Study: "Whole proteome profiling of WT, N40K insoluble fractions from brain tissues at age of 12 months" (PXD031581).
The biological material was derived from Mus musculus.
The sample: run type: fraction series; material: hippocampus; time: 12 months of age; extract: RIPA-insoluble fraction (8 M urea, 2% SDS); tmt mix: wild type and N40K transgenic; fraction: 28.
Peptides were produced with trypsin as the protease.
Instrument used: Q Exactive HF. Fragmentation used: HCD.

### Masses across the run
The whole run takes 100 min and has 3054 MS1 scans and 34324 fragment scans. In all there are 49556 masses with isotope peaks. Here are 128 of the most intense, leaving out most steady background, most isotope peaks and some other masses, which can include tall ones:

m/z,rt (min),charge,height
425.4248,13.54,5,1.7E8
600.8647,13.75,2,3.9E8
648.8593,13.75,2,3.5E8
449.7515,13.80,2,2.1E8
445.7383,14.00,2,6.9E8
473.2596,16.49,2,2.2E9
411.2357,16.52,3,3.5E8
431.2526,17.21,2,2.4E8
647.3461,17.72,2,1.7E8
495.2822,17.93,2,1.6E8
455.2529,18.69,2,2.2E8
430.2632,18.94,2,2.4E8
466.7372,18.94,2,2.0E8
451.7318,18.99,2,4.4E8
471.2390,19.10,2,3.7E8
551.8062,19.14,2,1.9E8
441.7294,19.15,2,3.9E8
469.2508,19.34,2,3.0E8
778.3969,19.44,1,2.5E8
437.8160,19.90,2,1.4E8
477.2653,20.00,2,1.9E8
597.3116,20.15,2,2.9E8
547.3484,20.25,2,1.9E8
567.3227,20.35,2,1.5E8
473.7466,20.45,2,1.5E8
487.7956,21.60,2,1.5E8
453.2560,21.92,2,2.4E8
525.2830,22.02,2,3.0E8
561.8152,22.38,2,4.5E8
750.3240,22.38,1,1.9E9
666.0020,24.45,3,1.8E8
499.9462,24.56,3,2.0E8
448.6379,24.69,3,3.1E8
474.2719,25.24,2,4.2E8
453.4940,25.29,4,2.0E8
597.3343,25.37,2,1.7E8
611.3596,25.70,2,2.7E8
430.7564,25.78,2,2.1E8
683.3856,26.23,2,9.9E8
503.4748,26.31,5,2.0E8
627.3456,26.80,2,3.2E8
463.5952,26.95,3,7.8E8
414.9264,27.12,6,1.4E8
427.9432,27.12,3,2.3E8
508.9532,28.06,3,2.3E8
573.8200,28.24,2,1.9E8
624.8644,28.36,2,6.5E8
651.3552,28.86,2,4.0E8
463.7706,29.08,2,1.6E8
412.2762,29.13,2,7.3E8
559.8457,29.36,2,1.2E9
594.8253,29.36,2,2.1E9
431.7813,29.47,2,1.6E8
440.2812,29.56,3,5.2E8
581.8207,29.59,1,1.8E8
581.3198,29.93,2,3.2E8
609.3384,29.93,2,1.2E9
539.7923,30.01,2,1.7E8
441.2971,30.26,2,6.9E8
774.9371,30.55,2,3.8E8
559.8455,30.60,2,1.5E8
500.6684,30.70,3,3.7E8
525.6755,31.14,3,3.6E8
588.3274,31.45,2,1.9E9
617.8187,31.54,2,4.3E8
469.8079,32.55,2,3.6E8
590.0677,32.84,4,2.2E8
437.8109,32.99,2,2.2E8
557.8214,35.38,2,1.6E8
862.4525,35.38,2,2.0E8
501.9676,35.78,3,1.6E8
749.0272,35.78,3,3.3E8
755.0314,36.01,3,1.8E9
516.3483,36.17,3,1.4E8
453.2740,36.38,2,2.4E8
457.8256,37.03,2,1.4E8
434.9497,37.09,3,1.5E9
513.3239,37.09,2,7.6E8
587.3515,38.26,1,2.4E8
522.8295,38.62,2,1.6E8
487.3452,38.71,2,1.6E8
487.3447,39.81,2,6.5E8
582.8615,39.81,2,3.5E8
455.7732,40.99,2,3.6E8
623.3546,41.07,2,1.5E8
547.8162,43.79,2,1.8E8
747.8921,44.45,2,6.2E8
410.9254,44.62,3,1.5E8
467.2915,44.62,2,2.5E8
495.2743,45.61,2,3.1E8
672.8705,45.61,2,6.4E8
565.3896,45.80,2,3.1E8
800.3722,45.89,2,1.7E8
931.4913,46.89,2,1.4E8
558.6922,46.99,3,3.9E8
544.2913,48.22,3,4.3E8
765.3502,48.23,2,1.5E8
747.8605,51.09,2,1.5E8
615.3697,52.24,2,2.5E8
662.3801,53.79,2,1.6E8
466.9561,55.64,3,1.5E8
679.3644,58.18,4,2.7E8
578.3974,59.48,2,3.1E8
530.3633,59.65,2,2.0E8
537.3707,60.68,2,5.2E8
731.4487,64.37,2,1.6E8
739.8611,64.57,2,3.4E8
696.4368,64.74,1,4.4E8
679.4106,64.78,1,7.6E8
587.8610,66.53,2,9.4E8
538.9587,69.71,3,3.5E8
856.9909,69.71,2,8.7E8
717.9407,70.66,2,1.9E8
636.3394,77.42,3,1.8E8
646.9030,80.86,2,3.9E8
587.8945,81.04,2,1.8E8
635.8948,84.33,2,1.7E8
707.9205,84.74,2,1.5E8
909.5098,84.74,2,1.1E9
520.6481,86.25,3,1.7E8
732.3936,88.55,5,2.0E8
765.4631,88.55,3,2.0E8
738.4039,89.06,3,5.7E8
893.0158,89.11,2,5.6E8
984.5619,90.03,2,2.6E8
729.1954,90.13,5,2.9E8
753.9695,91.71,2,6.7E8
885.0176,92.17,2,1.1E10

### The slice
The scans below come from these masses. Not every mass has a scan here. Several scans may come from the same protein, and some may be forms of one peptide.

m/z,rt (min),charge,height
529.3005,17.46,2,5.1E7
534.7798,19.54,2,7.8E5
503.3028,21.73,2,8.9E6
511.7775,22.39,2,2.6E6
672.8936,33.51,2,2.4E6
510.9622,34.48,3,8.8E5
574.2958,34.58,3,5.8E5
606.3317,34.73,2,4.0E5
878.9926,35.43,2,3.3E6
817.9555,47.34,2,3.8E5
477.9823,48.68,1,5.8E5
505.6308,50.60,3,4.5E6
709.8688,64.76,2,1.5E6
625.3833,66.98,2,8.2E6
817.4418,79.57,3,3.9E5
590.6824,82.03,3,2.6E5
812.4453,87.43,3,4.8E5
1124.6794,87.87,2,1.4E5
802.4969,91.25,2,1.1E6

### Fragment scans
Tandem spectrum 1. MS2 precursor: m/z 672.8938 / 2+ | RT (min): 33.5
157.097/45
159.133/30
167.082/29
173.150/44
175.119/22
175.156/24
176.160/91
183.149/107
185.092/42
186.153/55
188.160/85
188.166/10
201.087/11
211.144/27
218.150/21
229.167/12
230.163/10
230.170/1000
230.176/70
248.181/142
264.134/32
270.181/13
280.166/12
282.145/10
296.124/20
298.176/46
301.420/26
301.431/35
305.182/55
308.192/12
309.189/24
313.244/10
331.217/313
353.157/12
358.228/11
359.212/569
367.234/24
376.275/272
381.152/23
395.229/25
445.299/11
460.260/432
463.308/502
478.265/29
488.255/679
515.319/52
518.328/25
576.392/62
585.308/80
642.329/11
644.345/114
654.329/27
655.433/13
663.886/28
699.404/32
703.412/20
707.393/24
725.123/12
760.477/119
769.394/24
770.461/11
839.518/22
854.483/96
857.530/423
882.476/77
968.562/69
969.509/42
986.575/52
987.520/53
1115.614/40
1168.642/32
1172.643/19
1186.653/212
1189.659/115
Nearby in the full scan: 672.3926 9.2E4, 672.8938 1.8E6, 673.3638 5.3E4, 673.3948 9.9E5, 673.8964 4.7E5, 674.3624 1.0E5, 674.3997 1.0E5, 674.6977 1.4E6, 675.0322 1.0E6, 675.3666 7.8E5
Top candidate: [TMT6plex]-EEPSPISK[TMT6plex] [high, 99%]
Source protein: Myocardin-related transcription factor B (Mrtfb, P59759)
Peaks accounted for: {"cleaved tag": 230.170, "b2": 488.255, "b1": 359.212, "y2": 463.308, "a2": 460.260, "y6": 857.530, "a1": 331.217, "y1": 376.275, "y5": 760.477, "int PI-CO": 183.149, "a6": 854.483, "b3": 585.308, "b6": 882.476, "y7-H2O": 968.562, "y3": 576.392, "y7": 986.575, "int SPI": 298.176, "int PS-CO": 157.097, "int PS": 185.092, "b7": 969.509, "int PSP-H2O": 264.134, "int PS-H2O": 167.082, "precursor-H2O(2+)": 663.886, "b4-H2O": 654.329, "int PI": 211.144, "int PSPI": 395.229, "b5": 769.394, "y6-H2O": 839.518, "y4-H2O": 655.433, "int SPI-H2O": 280.166, "y2-H2O": 445.299, "int PSP": 282.145}

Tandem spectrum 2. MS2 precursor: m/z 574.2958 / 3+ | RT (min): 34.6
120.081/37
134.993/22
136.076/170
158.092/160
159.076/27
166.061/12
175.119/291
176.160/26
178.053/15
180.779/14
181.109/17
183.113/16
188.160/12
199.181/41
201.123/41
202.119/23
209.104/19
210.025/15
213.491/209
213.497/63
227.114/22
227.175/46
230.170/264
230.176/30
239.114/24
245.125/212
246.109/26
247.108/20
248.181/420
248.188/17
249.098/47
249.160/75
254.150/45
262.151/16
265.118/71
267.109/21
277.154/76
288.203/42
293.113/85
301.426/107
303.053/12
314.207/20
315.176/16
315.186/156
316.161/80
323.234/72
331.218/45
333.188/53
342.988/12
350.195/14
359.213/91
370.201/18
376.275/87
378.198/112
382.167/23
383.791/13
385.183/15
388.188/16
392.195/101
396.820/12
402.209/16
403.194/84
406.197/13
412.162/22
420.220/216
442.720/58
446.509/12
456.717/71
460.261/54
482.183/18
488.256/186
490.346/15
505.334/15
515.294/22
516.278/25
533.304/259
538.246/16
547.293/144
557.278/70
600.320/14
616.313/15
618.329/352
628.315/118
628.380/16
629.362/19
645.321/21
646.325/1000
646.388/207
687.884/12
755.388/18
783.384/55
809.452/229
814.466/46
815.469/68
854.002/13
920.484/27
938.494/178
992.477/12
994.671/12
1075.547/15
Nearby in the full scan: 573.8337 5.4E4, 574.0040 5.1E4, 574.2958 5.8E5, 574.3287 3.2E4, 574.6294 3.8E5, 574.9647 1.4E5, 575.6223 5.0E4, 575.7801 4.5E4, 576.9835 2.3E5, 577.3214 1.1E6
Top candidate: [TMT6plex]-EESAHEYLLSASR [high, 99%]
Source protein: Tyrosine-protein phosphatase non-receptor type 5 (Ptpn5, P54830)
Peaks accounted for: {"b4": 646.325, "a4": 618.329, "y1": 175.119, "cleaved tag": 230.170, "y5": 533.304, "y7": 809.452, "y4": 420.220, "y2-NH3": 245.125, "y6": 646.388, "b2": 488.256, "y8": 938.494, "imm(Y)": 136.076, "y1-NH3": 158.092, "y6-NH3(2+)": 315.186, "a3": 547.293, "b4-H2O": 628.315, "b5(2+)": 392.195, "b1": 359.213, "int EY": 293.113, "y4-NH3": 403.194, "y3-NH3": 316.161, "int YL": 277.154, "int YL-CO": 249.160, "int EY-CO": 265.118, "b6(2+)": 456.717, "b3-H2O": 557.278, "b5": 783.384, "a2": 460.261, "y3": 333.188, "int HE-H2O": 249.098, "int LL": 227.175, "a1": 331.218, "int LL-CO": 199.181, "int LS": 201.123, "int SA": 159.076, "y8-H2O": 920.484, "int SAS": 246.109, "y5-NH3": 516.278, "int HE-CO": 239.114, "y5-H2O": 515.294, "int HE": 267.109, "int LLS": 314.207, "int AH": 209.104, "y6-NH3": 629.362, "a5": 755.388, "int AH-CO": 181.109, "b7(2+)": 538.246, "int LS-H2O": 183.113, "y6-H2O": 628.380, "int EYL-H2O": 388.188, "y4-H2O": 402.209, "y2": 262.151, "y3-H2O": 315.176, "y9": 1075.547, "int EYL": 406.197}

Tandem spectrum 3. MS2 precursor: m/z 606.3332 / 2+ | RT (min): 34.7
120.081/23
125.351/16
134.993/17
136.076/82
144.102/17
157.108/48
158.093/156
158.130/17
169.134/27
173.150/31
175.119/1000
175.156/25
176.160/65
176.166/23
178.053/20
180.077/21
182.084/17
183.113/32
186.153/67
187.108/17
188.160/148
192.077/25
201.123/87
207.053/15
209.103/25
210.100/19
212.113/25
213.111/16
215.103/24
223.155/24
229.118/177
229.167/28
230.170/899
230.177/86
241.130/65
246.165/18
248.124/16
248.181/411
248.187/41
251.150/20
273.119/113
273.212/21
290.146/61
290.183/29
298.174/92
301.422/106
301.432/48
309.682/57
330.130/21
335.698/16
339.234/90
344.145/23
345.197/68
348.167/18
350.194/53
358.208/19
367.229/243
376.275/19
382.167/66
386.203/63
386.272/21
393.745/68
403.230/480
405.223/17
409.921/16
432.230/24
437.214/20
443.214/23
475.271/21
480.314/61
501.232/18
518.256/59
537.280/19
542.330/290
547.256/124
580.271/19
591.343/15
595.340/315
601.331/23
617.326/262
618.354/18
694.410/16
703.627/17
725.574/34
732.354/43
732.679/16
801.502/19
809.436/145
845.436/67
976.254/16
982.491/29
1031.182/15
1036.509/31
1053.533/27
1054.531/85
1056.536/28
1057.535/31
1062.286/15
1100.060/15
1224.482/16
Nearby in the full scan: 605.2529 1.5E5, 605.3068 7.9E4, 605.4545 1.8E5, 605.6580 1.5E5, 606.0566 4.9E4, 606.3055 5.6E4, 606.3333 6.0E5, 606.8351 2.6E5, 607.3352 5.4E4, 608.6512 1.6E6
Top candidate: [TMT6plex]-HLDVDLDR [high, 99%]
Source protein: Brefeldin A-inhibited guanine nucleotide-exchange protein 2 (Arfgef2, A2A5R2)
Peaks accounted for: {"y1": 175.119, "cleaved tag": 230.170, "y3": 403.230, "b3": 595.340, "y5": 617.326, "b1": 367.229, "int LD": 229.118, "y1-NH3": 158.093, "b5": 809.436, "y2-NH3": 273.119, "a1": 339.234, "int LD-CO": 201.123, "y7": 845.436, "y3-NH3": 386.203, "b2": 480.314, "y2": 290.146, "y4": 518.256, "y1-H2O": 157.108, "y6": 732.354, "int DV": 215.103, "int LDVD": 443.214, "int DLD": 344.145, "int DVD": 330.130, "y4-NH3": 501.232, "int DV-CO": 187.108, "b5(2+)": 405.223, "b4": 694.410}

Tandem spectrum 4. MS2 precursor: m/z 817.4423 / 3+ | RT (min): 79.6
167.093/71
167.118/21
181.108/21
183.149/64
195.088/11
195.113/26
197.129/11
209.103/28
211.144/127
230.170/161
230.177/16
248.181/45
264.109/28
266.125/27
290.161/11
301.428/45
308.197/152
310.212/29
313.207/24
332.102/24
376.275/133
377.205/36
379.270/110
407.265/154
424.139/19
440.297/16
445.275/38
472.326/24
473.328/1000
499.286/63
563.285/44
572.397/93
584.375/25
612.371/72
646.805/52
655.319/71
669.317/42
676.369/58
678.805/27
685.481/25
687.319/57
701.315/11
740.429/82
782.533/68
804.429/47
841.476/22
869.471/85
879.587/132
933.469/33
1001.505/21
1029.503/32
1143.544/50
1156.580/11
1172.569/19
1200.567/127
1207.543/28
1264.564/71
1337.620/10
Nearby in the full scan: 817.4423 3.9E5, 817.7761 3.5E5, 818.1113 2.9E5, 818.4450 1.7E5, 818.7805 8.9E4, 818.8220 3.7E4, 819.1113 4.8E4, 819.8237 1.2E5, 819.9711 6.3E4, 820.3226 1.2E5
Top candidate: [TMT6plex]-M[Oxidation]WIQEC[Carbamidomethyl]NGHAVPPLVPK[TMT6plex] [high, 99%]
Source protein: Ras-related protein Rab-33A (Rab33a, P97950)
Peaks accounted for: {"y2": 473.328, "cleaved tag": 230.170, "int VPPL": 407.265, "int PPL": 308.197, "y1": 376.275, "y6": 879.587, "int PL": 211.144, "b8-CH4SO": 1200.567, "y3": 572.397, "b5-CH4SO": 869.471, "b4-CH4SO": 740.429, "b3-CH4SO": 612.371, "b8": 1264.564, "int GH-CO": 167.093, "y5": 782.533, "int PL-CO": 183.149, "b2-CH4SO": 499.286, "b3": 676.369, "b7-CH4SO": 1143.544, "b4": 804.429, "b2": 563.285, "b1": 377.205, "b5": 933.469, "b16-NH3(2+)": 1029.503, "int PLV": 310.212, "int HA": 209.103, "b7": 1207.543, "int GHA": 266.125, "int PP": 195.113, "y4": 685.481, "int C[Carbamidomethyl]NG": 332.102, "int PP-CO": 167.118, "int HA-CO": 181.108, "y6(2+)": 440.297, "b9(2+)": 701.315, "int GH": 195.088, "int VP": 197.129, "b9-CH4SO": 1337.620}

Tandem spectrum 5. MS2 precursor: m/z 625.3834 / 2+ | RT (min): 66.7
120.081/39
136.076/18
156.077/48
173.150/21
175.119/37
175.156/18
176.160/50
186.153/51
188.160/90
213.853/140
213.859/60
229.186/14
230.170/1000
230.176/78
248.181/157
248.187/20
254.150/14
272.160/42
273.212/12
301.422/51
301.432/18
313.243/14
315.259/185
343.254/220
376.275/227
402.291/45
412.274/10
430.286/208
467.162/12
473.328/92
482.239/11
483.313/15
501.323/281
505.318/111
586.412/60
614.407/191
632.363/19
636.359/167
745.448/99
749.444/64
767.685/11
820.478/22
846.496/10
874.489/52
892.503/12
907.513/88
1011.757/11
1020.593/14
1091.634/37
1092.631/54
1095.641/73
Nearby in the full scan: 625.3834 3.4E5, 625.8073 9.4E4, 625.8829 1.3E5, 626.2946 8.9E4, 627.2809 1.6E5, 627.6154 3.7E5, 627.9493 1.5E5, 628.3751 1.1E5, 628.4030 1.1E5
Top candidate: [TMT6plex]-LSAIMEK[TMT6plex] [high, 99%]
Source protein: Adenylate kinase isoenzyme 1 (Ak1, Q9R0Y5)
Peaks accounted for: {"cleaved tag": 230.170, "b3": 501.323, "y1": 376.275, "b1": 343.254, "b2": 430.286, "b4": 614.407, "a1": 315.259, "y3": 636.359, "y2": 505.318, "b5": 745.448, "a3": 473.328, "y6": 907.513, "y4": 749.444, "a4": 586.412, "b6": 874.489, "a2": 402.291, "int SAI": 272.160, "y5": 820.478, "b3-H2O": 483.313, "int SAI-H2O": 254.150, "a6": 846.496, "b2-H2O": 412.274}

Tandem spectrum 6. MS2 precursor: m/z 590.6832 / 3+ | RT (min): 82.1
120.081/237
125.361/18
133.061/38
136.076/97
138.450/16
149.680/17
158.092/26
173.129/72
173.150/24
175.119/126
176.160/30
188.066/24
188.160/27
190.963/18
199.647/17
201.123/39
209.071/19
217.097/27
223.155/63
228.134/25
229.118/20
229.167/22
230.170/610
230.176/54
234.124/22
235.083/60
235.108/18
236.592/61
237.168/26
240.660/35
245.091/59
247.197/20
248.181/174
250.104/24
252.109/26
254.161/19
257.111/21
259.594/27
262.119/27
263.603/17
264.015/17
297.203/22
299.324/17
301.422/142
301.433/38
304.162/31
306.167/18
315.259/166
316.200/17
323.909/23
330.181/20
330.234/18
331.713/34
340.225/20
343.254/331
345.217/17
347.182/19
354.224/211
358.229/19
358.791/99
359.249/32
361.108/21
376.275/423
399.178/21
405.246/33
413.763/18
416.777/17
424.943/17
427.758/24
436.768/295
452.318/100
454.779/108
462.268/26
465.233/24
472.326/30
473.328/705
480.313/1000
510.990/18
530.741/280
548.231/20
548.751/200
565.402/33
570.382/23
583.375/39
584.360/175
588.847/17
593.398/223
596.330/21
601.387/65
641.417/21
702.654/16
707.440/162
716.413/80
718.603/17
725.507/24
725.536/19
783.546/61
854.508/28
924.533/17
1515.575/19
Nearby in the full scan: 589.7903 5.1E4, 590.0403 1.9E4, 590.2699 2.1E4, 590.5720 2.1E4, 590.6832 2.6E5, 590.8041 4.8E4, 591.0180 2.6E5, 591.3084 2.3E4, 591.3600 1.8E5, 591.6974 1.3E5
Top candidate: [TMT6plex]-IHINFSLDQPK[TMT6plex] [high, 99%]
Source protein: Transcription initiation factor TFIID subunit 2 (Taf2, Q8C176)
Peaks accounted for: {"b2": 480.313, "y2": 473.328, "cleaved tag": 230.170, "y1": 376.275, "b1": 343.254, "imm(F)": 120.081, "b3": 593.398, "b4(2+)": 354.224, "y3-NH3": 584.360, "a1": 315.259, "b4": 707.440, "a2": 452.318, "y4": 716.413, "int SL-CO": 173.129, "y3": 601.387, "int SL": 201.123, "y3-H2O": 583.375, "b2(2+)": 240.660, "a3": 565.402, "y1-NH3": 359.249, "b5": 854.508, "int FS-H2O": 217.097, "int NF": 262.119, "y2(2+)": 237.168, "b6-H2O(2+)": 462.268, "int IN": 228.134, "b5(2+)": 427.758, "b3(2+)": 297.203, "int NF-CO": 234.124, "int LD": 229.118, "int FS": 235.108, "b4-H2O(2+)": 345.217}

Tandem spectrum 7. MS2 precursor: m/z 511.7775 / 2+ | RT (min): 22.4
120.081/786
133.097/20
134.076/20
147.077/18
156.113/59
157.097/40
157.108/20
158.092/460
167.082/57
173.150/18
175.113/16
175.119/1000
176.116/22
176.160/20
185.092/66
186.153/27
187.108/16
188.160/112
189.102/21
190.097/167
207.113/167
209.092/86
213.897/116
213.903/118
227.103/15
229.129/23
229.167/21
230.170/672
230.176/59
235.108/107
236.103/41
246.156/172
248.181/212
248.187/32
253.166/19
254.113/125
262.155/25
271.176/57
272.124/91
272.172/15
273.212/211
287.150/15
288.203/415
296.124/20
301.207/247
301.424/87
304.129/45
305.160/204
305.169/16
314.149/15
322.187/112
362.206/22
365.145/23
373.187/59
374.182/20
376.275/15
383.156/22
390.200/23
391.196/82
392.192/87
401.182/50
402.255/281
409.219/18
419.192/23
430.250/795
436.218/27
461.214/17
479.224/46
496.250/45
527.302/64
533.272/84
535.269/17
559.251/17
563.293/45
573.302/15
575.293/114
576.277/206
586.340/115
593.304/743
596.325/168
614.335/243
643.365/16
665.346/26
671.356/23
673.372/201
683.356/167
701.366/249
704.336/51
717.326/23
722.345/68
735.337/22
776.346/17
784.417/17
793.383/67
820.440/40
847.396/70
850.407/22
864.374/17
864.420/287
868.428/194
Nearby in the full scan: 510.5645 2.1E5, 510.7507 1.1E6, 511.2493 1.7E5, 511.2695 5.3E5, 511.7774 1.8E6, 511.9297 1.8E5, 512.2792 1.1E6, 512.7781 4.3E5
Top candidate: [TMT6plex]-AEPSSFR [high, 99%]
Source protein: Phosphoethanolamine/phosphocholine phosphatase (Phospho1, Q8R2H9)
Peaks accounted for: {"y1": 175.119, "b2": 430.250, "imm(F)": 120.081, "y5": 593.304, "cleaved tag": 230.170, "y1-NH3": 158.092, "a2": 402.255, "b5": 701.366, "b1": 301.207, "b4": 614.335, "a1": 273.212, "y5-NH3": 576.277, "y2-NH3": 305.160, "a5": 673.372, "b4-H2O": 596.325, "b5-H2O": 683.356, "int SF-CO": 207.113, "int PSS-H2O": 254.113, "a4": 586.340, "y5-H2O": 575.293, "y2": 322.187, "int SF": 235.108, "int PSS": 272.124, "y3-NH3": 392.192, "int EP-H2O": 209.092, "y6": 722.345, "int PS": 185.092, "b3": 527.302, "int PS-H2O": 167.082, "y6-H2O": 704.336, "y4-NH3": 479.224, "y4": 496.250, "int PS-CO": 157.097, "int PSSF": 419.192, "y1-H2O": 157.108, "y3": 409.219, "int EP": 227.103}

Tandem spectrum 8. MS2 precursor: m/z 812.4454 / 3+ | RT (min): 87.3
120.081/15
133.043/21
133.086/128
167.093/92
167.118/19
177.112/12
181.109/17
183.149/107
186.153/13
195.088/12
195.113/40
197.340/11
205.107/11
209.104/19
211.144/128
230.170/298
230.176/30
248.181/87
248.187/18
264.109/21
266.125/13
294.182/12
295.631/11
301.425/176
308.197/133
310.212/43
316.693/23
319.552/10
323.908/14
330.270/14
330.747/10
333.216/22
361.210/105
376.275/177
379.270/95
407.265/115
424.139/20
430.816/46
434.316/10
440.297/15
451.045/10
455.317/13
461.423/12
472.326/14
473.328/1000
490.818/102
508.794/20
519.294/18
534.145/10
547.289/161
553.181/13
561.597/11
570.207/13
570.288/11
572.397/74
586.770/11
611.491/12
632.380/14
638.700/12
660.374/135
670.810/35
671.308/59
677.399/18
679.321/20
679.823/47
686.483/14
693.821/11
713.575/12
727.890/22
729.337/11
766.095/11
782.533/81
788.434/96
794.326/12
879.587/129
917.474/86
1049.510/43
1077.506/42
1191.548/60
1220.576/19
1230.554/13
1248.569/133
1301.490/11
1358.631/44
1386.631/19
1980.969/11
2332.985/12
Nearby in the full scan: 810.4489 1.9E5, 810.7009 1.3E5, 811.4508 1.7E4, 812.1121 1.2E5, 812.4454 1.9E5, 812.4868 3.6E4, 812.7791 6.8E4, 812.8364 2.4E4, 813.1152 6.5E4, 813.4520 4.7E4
Top candidate: [TMT6plex]-MWIQEC[Carbamidomethyl]NGHAVPPLVPK[TMT6plex] at M+1 [high, 99%]
Source protein: Ras-related protein Rab-33A (Rab33a, P97950)
Peaks accounted for: {"y2": 473.328, "cleaved tag": 230.170, "y1": 376.275, "b2": 547.289, "b3": 660.374, "b8": 1248.569, "int PPL": 308.197, "y6": 879.587, "int PL": 211.144, "int VPPL": 407.265, "int PL-CO": 183.149, "b1": 361.210, "b4": 788.434, "int GH-CO": 167.093, "b5": 917.474, "y5": 782.533, "y3": 572.397, "b7": 1191.548, "int PLV": 310.212, "a6": 1049.510, "b6": 1077.506, "int PP": 195.113, "a1": 333.216, "imm(C(cam))": 133.043, "int PP-CO": 167.118, "a8": 1220.576, "int HA": 209.104, "a2": 519.294, "int HA-CO": 181.109, "y6(2+)": 440.297, "a3": 632.380, "int GHA": 266.125, "b8-H2O": 1230.554, "y2-H2O": 455.317, "int GH": 195.088, "int VPP": 294.182}

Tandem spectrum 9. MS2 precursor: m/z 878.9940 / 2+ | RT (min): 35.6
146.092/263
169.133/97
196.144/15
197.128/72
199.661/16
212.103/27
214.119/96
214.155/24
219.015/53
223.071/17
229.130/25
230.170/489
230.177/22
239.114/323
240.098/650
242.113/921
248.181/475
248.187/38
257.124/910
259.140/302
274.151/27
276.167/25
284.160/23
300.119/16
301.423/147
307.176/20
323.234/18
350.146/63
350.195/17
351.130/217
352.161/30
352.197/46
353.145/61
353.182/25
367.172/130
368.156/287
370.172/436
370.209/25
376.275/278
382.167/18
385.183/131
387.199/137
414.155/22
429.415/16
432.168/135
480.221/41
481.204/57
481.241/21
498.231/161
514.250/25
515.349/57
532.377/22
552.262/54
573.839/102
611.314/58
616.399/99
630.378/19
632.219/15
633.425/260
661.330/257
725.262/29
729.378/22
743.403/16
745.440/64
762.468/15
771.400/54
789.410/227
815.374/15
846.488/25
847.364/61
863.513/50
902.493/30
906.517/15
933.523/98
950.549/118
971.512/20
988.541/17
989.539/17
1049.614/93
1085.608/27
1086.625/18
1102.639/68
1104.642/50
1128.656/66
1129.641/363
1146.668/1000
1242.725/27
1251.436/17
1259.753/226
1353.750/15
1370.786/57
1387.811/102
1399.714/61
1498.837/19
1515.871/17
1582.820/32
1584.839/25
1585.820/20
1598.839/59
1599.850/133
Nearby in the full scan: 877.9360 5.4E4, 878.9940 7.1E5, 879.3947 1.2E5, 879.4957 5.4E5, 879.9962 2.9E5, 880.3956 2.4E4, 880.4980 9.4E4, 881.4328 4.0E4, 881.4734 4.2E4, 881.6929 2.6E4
Top candidate: [Acetyl]-AQQQLPVSTETRK[TMT6plex] [high, 99%]
Source protein: Dedicator of cytokinesis 9 (Dock9, E9QMR2)
Peaks accounted for: {"y8": 1146.668, "b2": 242.113, "int QQ": 257.124, "cleaved tag": 230.170, "b3": 370.172, "y8-NH3": 1129.641, "y1": 376.275, "y3": 633.425, "y9": 1259.753, "b4": 498.231, "int ETR": 387.199, "int QQQ": 385.183, "y6": 950.549, "y10": 1387.811, "y8(2+)": 573.839, "y3-NH3": 616.399, "y6-NH3": 933.523, "int PV-CO": 169.133, "a2": 214.119, "y7": 1049.614, "int PV": 197.128, "y8-H2O": 1128.656, "y4-NH3": 745.440, "b3-NH3": 353.145, "b5": 611.314, "b4-NH3": 481.204, "y10-NH3": 1370.786, "y2-NH3": 515.349, "y5": 863.513, "b4-H2O": 480.221, "b3-H2O": 352.161, "y9-NH3": 1242.725, "int QQL": 370.209, "y5-NH3": 846.488, "int PVSTE": 514.250, "int QQ-CO": 229.130, "int PVS": 284.160, "y2": 532.377, "y9(2+)": 630.378, "y11-NH3": 1498.837, "y11": 1515.871, "y4": 762.468}

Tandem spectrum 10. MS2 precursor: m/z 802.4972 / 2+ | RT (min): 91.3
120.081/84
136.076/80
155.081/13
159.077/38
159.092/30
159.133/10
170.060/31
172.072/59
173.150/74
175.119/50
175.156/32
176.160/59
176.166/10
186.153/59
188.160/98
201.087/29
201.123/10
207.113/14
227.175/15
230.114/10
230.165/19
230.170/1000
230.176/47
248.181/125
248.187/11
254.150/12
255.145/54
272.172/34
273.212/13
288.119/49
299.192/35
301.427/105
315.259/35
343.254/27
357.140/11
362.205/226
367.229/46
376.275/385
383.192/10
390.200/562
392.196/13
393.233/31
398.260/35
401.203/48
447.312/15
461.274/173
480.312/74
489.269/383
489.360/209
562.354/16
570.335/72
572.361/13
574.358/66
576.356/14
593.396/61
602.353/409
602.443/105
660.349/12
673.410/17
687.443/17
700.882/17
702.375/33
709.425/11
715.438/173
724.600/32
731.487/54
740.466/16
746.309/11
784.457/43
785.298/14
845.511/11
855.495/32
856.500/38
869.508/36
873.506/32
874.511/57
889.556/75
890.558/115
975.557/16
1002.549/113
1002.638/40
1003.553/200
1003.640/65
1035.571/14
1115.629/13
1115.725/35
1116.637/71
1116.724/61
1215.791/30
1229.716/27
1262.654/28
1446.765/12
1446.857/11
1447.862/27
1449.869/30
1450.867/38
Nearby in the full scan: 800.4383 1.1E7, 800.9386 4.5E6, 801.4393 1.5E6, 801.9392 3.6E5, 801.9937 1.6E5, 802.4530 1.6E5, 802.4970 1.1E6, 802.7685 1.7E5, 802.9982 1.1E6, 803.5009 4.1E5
Top candidate: [TMT6plex]-C[Carbamidomethyl]VLLSAEILK[TMT6plex] [high, 99%]
Source protein: Trafficking protein particle complex 8 (Trappc8, A0A286YCX6)
Peaks accounted for: {"cleaved tag": 230.170, "b1": 390.200, "b3": 602.353, "y1": 376.275, "b2": 489.269, "a1": 362.205, "y2": 489.360, "a2": 461.274, "b4": 715.438, "b7": 1002.549, "y3": 602.443, "y6": 889.556, "a3": 574.358, "y4": 731.487, "int SAE": 288.119, "int LSAE": 401.203, "b5-H2O": 784.457, "y7": 1002.638, "int SA": 159.077, "y8": 1115.725, "b6": 873.506, "b6-H2O": 855.495, "int AE": 201.087, "a4": 687.443, "int LL": 227.175, "b8": 1115.629, "a6": 845.511, "int LS": 201.123}

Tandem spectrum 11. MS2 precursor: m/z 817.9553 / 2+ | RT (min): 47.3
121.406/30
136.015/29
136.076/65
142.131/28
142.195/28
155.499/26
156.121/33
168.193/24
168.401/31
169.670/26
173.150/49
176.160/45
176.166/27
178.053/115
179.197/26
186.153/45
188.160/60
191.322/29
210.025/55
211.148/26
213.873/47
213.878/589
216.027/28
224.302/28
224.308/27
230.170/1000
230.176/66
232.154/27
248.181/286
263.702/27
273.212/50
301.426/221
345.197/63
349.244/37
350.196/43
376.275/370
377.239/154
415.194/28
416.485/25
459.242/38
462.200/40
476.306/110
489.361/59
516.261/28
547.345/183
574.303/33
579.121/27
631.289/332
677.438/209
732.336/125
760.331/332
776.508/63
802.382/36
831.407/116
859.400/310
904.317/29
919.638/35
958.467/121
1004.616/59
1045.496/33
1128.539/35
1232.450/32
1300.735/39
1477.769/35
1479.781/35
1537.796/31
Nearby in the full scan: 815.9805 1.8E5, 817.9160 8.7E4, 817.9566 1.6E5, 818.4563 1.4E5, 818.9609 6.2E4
Top candidate: [TMT6plex]-DNGDEVVSTLK[TMT6plex] [high, 99%]
Source protein: Cell adhesion molecule DSCAML1 (Dscaml1, Q4VA61)
Peaks accounted for: {"cleaved tag": 230.170, "y1": 376.275, "b5": 760.331, "b4": 631.289, "b6": 859.400, "y4": 677.438, "a5": 732.336, "b7": 958.467, "a6": 831.407, "b1": 345.197, "y5": 776.508, "y2": 489.361, "y7": 1004.616, "b2": 459.242, "b9-H2O": 1128.539, "b8": 1045.496, "b3": 516.261}

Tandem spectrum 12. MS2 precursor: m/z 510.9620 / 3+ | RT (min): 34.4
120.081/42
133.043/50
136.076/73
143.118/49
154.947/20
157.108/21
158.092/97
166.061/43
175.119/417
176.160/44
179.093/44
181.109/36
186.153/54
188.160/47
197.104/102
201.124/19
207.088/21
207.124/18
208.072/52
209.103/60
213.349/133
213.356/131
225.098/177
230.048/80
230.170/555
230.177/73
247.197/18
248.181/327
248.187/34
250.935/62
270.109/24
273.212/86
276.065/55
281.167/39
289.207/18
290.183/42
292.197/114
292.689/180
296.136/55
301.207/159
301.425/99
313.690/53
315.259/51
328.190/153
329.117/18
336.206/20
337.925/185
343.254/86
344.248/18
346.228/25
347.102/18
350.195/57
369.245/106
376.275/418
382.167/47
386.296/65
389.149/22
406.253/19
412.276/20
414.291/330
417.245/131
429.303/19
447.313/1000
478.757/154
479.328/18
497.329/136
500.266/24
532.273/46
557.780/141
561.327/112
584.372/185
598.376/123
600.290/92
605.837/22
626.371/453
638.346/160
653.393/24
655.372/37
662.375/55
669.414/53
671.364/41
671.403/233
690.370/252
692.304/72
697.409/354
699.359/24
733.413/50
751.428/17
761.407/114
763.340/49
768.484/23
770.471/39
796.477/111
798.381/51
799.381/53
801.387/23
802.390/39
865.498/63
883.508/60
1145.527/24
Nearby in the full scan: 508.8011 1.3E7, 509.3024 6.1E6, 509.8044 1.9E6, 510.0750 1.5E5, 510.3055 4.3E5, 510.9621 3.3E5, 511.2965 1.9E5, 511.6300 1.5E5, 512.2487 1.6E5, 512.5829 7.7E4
Top candidate: [TMT6plex]-ALM[Oxidation]EAVSHAK[TMT6plex] [high, 99%]
Source protein: Brefeldin A-inhibited guanine nucleotide-exchange protein 2 (Arfgef2, A2A5R2)
Peaks accounted for: {"y2": 447.313, "cleaved tag": 230.170, "b4-CH4SO": 626.371, "y1": 376.275, "b5-CH4SO": 697.409, "b2": 414.291, "b4": 690.370, "y4": 671.403, "y3": 584.372, "y3(2+)": 292.689, "b1": 301.207, "b3-CH4SO": 497.329, "b5": 761.407, "b3": 561.327, "b6-CH4SO": 796.477, "a1": 273.212, "a2": 386.296, "b7-CH4SO": 883.508, "int SHA": 296.136, "a4": 662.375, "a5": 733.413, "y5": 770.471, "y4-H2O": 653.393, "y4(2+)": 336.206, "y2-H2O": 429.303}
Probable co-eluting peptide: [TMT6plex]-RPGDLAC[Carbamidomethyl]DLER (3+, m/z 510.94): y1 175.119, y3 417.245, y4 532.273, b4 655.372, y5 692.304, y6 763.340, y10 1145.527

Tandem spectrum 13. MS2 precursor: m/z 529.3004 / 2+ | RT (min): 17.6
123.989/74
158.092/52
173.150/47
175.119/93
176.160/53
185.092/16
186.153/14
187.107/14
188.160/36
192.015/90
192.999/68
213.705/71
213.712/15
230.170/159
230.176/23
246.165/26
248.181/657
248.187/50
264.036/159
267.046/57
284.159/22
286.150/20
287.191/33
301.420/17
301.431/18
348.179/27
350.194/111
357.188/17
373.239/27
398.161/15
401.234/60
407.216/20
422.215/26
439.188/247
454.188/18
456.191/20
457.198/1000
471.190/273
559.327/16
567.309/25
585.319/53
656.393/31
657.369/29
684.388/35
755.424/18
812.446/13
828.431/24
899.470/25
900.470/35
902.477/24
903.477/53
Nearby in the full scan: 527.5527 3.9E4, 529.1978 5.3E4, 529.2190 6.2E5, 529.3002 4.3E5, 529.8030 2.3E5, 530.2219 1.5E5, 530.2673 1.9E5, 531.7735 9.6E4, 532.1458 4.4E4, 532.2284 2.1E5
Top candidate: [TMT6plex]-GNPSVAGAR [fairly high, 90%]
Source protein: MAP6 domain-containing protein 1 (Map6d1, Q14BB9)
Peaks accounted for: {"cleaved tag": 230.170, "y1": 175.119, "b2": 401.234, "b4": 585.319, "y1-NH3": 158.092, "b5": 684.388, "b1": 287.191, "a5": 656.393, "y7": 657.369, "a2": 373.239, "b4-H2O": 567.309, "y3-NH3": 286.150, "b6": 755.424, "y4-NH3": 357.188, "b7": 812.446}

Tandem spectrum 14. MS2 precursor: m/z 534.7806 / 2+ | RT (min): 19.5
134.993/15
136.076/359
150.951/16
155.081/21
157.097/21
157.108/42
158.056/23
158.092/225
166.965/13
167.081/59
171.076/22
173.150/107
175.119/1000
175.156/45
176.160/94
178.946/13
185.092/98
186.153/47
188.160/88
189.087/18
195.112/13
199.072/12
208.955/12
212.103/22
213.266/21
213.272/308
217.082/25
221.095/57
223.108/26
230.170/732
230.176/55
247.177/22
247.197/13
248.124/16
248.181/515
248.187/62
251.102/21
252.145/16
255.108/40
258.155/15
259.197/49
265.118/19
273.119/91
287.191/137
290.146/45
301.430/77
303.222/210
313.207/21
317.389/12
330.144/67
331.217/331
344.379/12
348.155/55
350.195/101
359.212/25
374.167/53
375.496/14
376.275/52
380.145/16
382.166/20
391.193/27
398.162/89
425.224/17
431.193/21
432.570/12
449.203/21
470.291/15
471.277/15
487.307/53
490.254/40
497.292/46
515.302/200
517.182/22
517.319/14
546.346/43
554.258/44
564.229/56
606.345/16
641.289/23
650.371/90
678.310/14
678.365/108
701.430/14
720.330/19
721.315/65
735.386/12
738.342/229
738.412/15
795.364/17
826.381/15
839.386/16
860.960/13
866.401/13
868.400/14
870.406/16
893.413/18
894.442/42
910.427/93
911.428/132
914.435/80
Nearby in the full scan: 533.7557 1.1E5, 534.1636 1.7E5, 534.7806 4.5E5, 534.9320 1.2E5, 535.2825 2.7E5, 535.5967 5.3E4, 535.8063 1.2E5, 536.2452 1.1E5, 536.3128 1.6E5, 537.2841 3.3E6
Top candidate: [TMT6plex]-TPSYTDR [high, 99%]
Source protein: Phosphatidylinositol polyphosphate 5-phosphatase type IV (Inpp5e, Q9JII1)
Peaks accounted for: {"y1": 175.119, "cleaved tag": 230.170, "imm(Y)": 136.076, "b1": 331.217, "y6": 738.342, "y1-NH3": 158.092, "a1": 303.222, "b3": 515.302, "b4": 678.365, "int PS": 185.092, "y2-NH3": 273.119, "a4": 650.371, "int PSY-H2O": 330.144, "y6-NH3": 721.315, "int PS-H2O": 167.081, "int PSYTD": 564.229, "int PSY": 348.155, "y3-NH3": 374.167, "a3": 487.307, "b3-H2O": 497.292, "y2": 290.146, "y4": 554.258, "b6": 894.442, "y1-H2O": 157.108, "y3": 391.193, "int SY-CO": 223.108, "int TD": 217.082, "y5": 641.289, "int PS-CO": 157.097, "int SY": 251.102, "int PSYT": 449.203, "int YT": 265.118, "y6-H2O": 720.330, "int TD-CO": 189.087, "int YTD": 380.145, "int TD-H2O": 199.072}

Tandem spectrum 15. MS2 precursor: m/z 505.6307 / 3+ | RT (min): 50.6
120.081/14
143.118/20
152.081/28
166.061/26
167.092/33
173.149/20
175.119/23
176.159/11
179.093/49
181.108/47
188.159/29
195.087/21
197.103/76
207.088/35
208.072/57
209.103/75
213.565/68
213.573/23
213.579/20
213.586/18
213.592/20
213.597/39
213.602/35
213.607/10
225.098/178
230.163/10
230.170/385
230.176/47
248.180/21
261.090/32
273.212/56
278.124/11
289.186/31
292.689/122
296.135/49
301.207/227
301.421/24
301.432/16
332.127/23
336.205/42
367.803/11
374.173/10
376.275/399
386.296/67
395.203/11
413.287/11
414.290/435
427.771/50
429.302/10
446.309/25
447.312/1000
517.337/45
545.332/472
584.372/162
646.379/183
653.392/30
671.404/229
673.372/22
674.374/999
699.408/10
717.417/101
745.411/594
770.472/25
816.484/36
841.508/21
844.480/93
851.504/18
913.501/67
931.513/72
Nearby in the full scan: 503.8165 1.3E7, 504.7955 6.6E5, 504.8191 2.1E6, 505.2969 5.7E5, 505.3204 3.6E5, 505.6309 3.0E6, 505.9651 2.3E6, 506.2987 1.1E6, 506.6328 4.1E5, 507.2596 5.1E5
Relative to scan 12, this peptide measures about 15.99 Da lighter. The peaks in common include that scan's b2, y1, y2, y3, y3(2+), y4, y4(2+) and y5. Moved by the same mass: scan 12's b3 to 545.332, b4 to 674.374, b5 to 745.411.
Top candidate: [TMT6plex]-ALMEAVSHAK[TMT6plex] [high, 99%]
Source protein: Brefeldin A-inhibited guanine nucleotide-exchange protein 2 (Arfgef2, A2A5R2)
Peaks accounted for: {"y2": 447.312, "b4": 674.374, "b5": 745.411, "b3": 545.332, "b2": 414.290, "y1": 376.275, "cleaved tag": 230.170, "y4": 671.404, "b1": 301.207, "a4": 646.379, "int SH": 225.098, "y3": 584.372, "y3(2+)": 292.689, "a5": 717.417, "b6": 844.480, "int SH-CO": 197.103, "int HA": 209.103, "b7": 931.513, "b7-H2O": 913.501, "a2": 386.296, "a1": 273.212, "int SHA": 296.135, "int HA-CO": 181.108, "a3": 517.337, "y4(2+)": 336.205, "a6": 816.484, "int SH-H2O": 207.088, "int ME": 261.090, "y4-H2O": 653.392, "y5": 770.472, "int MEA": 332.127, "y6": 841.508, "int SHA-H2O": 278.124, "int AVSH": 395.203, "int LME": 374.173, "y2-H2O": 429.302}

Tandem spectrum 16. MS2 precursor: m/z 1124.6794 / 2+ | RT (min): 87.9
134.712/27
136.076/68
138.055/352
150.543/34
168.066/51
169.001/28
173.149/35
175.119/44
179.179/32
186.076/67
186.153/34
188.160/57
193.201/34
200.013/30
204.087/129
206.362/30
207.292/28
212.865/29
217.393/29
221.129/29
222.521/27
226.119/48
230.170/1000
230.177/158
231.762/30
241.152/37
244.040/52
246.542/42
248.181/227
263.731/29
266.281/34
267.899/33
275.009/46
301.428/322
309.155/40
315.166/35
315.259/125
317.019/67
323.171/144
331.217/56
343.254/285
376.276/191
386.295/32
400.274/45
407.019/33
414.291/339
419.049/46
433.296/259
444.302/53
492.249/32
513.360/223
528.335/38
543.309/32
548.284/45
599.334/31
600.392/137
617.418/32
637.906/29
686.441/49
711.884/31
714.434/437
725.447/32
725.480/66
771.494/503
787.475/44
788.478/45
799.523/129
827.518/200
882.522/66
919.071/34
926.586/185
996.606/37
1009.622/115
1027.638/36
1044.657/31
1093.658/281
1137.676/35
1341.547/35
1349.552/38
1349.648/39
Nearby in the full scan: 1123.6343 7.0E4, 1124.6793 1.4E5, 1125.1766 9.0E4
Top candidate: [TMT6plex]-IAVSNIVTQPPQPGAIGK[TMT6plex] [high, 99%]
Source protein: Trafficking protein particle complex 8 (Trappc8, A0A286YCX6)
Peaks accounted for: {"cleaved tag": 230.170, "y6": 771.494, "b5": 714.434, "b2": 414.291, "b1": 343.254, "y9": 1093.658, "y2": 433.296, "b3": 513.360, "b6": 827.518, "y1": 376.276, "b7": 926.586, "int QPP": 323.171, "b4": 600.392, "a6": 799.523, "a1": 315.259, "b8-H2O": 1009.622, "y7-NH3": 882.522, "a5": 686.441, "int QP": 226.119, "int PPQPGA": 548.284, "y8": 996.606, "b8": 1027.638, "b9-H2O": 1137.676, "int SNI": 315.166, "a2": 386.295, "y4": 617.418}

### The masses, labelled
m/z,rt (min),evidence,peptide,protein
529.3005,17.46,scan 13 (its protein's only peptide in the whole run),[TMT6plex]-GNPSVAGAR,Map6d1 (rests on one peptide)
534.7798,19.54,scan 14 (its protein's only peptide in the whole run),[TMT6plex]-TPSYTDR,Inpp5e (rests on one peptide)
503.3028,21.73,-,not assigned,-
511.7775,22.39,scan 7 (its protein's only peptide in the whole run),[TMT6plex]-AEPSSFR,Phospho1 (rests on one peptide)
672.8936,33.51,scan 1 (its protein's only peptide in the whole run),[TMT6plex]-EEPSPISK[TMT6plex],Mrtfb (rests on one peptide)
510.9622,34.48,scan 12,[TMT6plex]-ALM[Oxidation]EAVSHAK[TMT6plex],Arfgef2
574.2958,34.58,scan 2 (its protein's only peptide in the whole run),[TMT6plex]-EESAHEYLLSASR,Ptpn5 (rests on one peptide)
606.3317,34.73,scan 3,[TMT6plex]-HLDVDLDR,Arfgef2
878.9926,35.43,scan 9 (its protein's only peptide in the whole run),[Acetyl]-AQQQLPVSTETRK[TMT6plex],Dock9 (rests on one peptide)
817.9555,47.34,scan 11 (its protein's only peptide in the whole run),[TMT6plex]-DNGDEVVSTLK[TMT6plex],Dscaml1 (rests on one peptide)
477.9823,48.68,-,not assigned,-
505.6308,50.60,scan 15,[TMT6plex]-ALMEAVSHAK[TMT6plex],Arfgef2
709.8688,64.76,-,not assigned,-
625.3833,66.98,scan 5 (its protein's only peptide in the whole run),[TMT6plex]-LSAIMEK[TMT6plex],Ak1 (rests on one peptide)
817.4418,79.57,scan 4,[TMT6plex]-M[Oxidation]WIQEC[Carbamidomethyl]NGHAVPPLVPK[TMT6plex],Rab33a
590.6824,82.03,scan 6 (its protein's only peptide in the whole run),[TMT6plex]-IHINFSLDQPK[TMT6plex],Taf2 (rests on one peptide)
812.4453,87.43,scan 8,[TMT6plex]-MWIQEC[Carbamidomethyl]NGHAVPPLVPK[TMT6plex] at M+1,Rab33a
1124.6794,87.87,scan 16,[TMT6plex]-IAVSNIVTQPPQPGAIGK[TMT6plex],Trappc8
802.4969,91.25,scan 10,[TMT6plex]-C[Carbamidomethyl]VLLSAEILK[TMT6plex],Trappc8

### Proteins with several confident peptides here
- Scans 3, 12 and 15: 2 peptides of Brefeldin A-inhibited guanine nucleotide-exchange protein 2 (Arfgef2, A2A5R2). These scans cover residues 876-885 and 1509-1516 of its 1792 residues.
- Scans 10 and 16: 2 peptides of Trafficking protein particle complex 8 (Trappc8, A0A286YCX6). These scans cover residues 70-87 and 505-514 of its 1437 residues.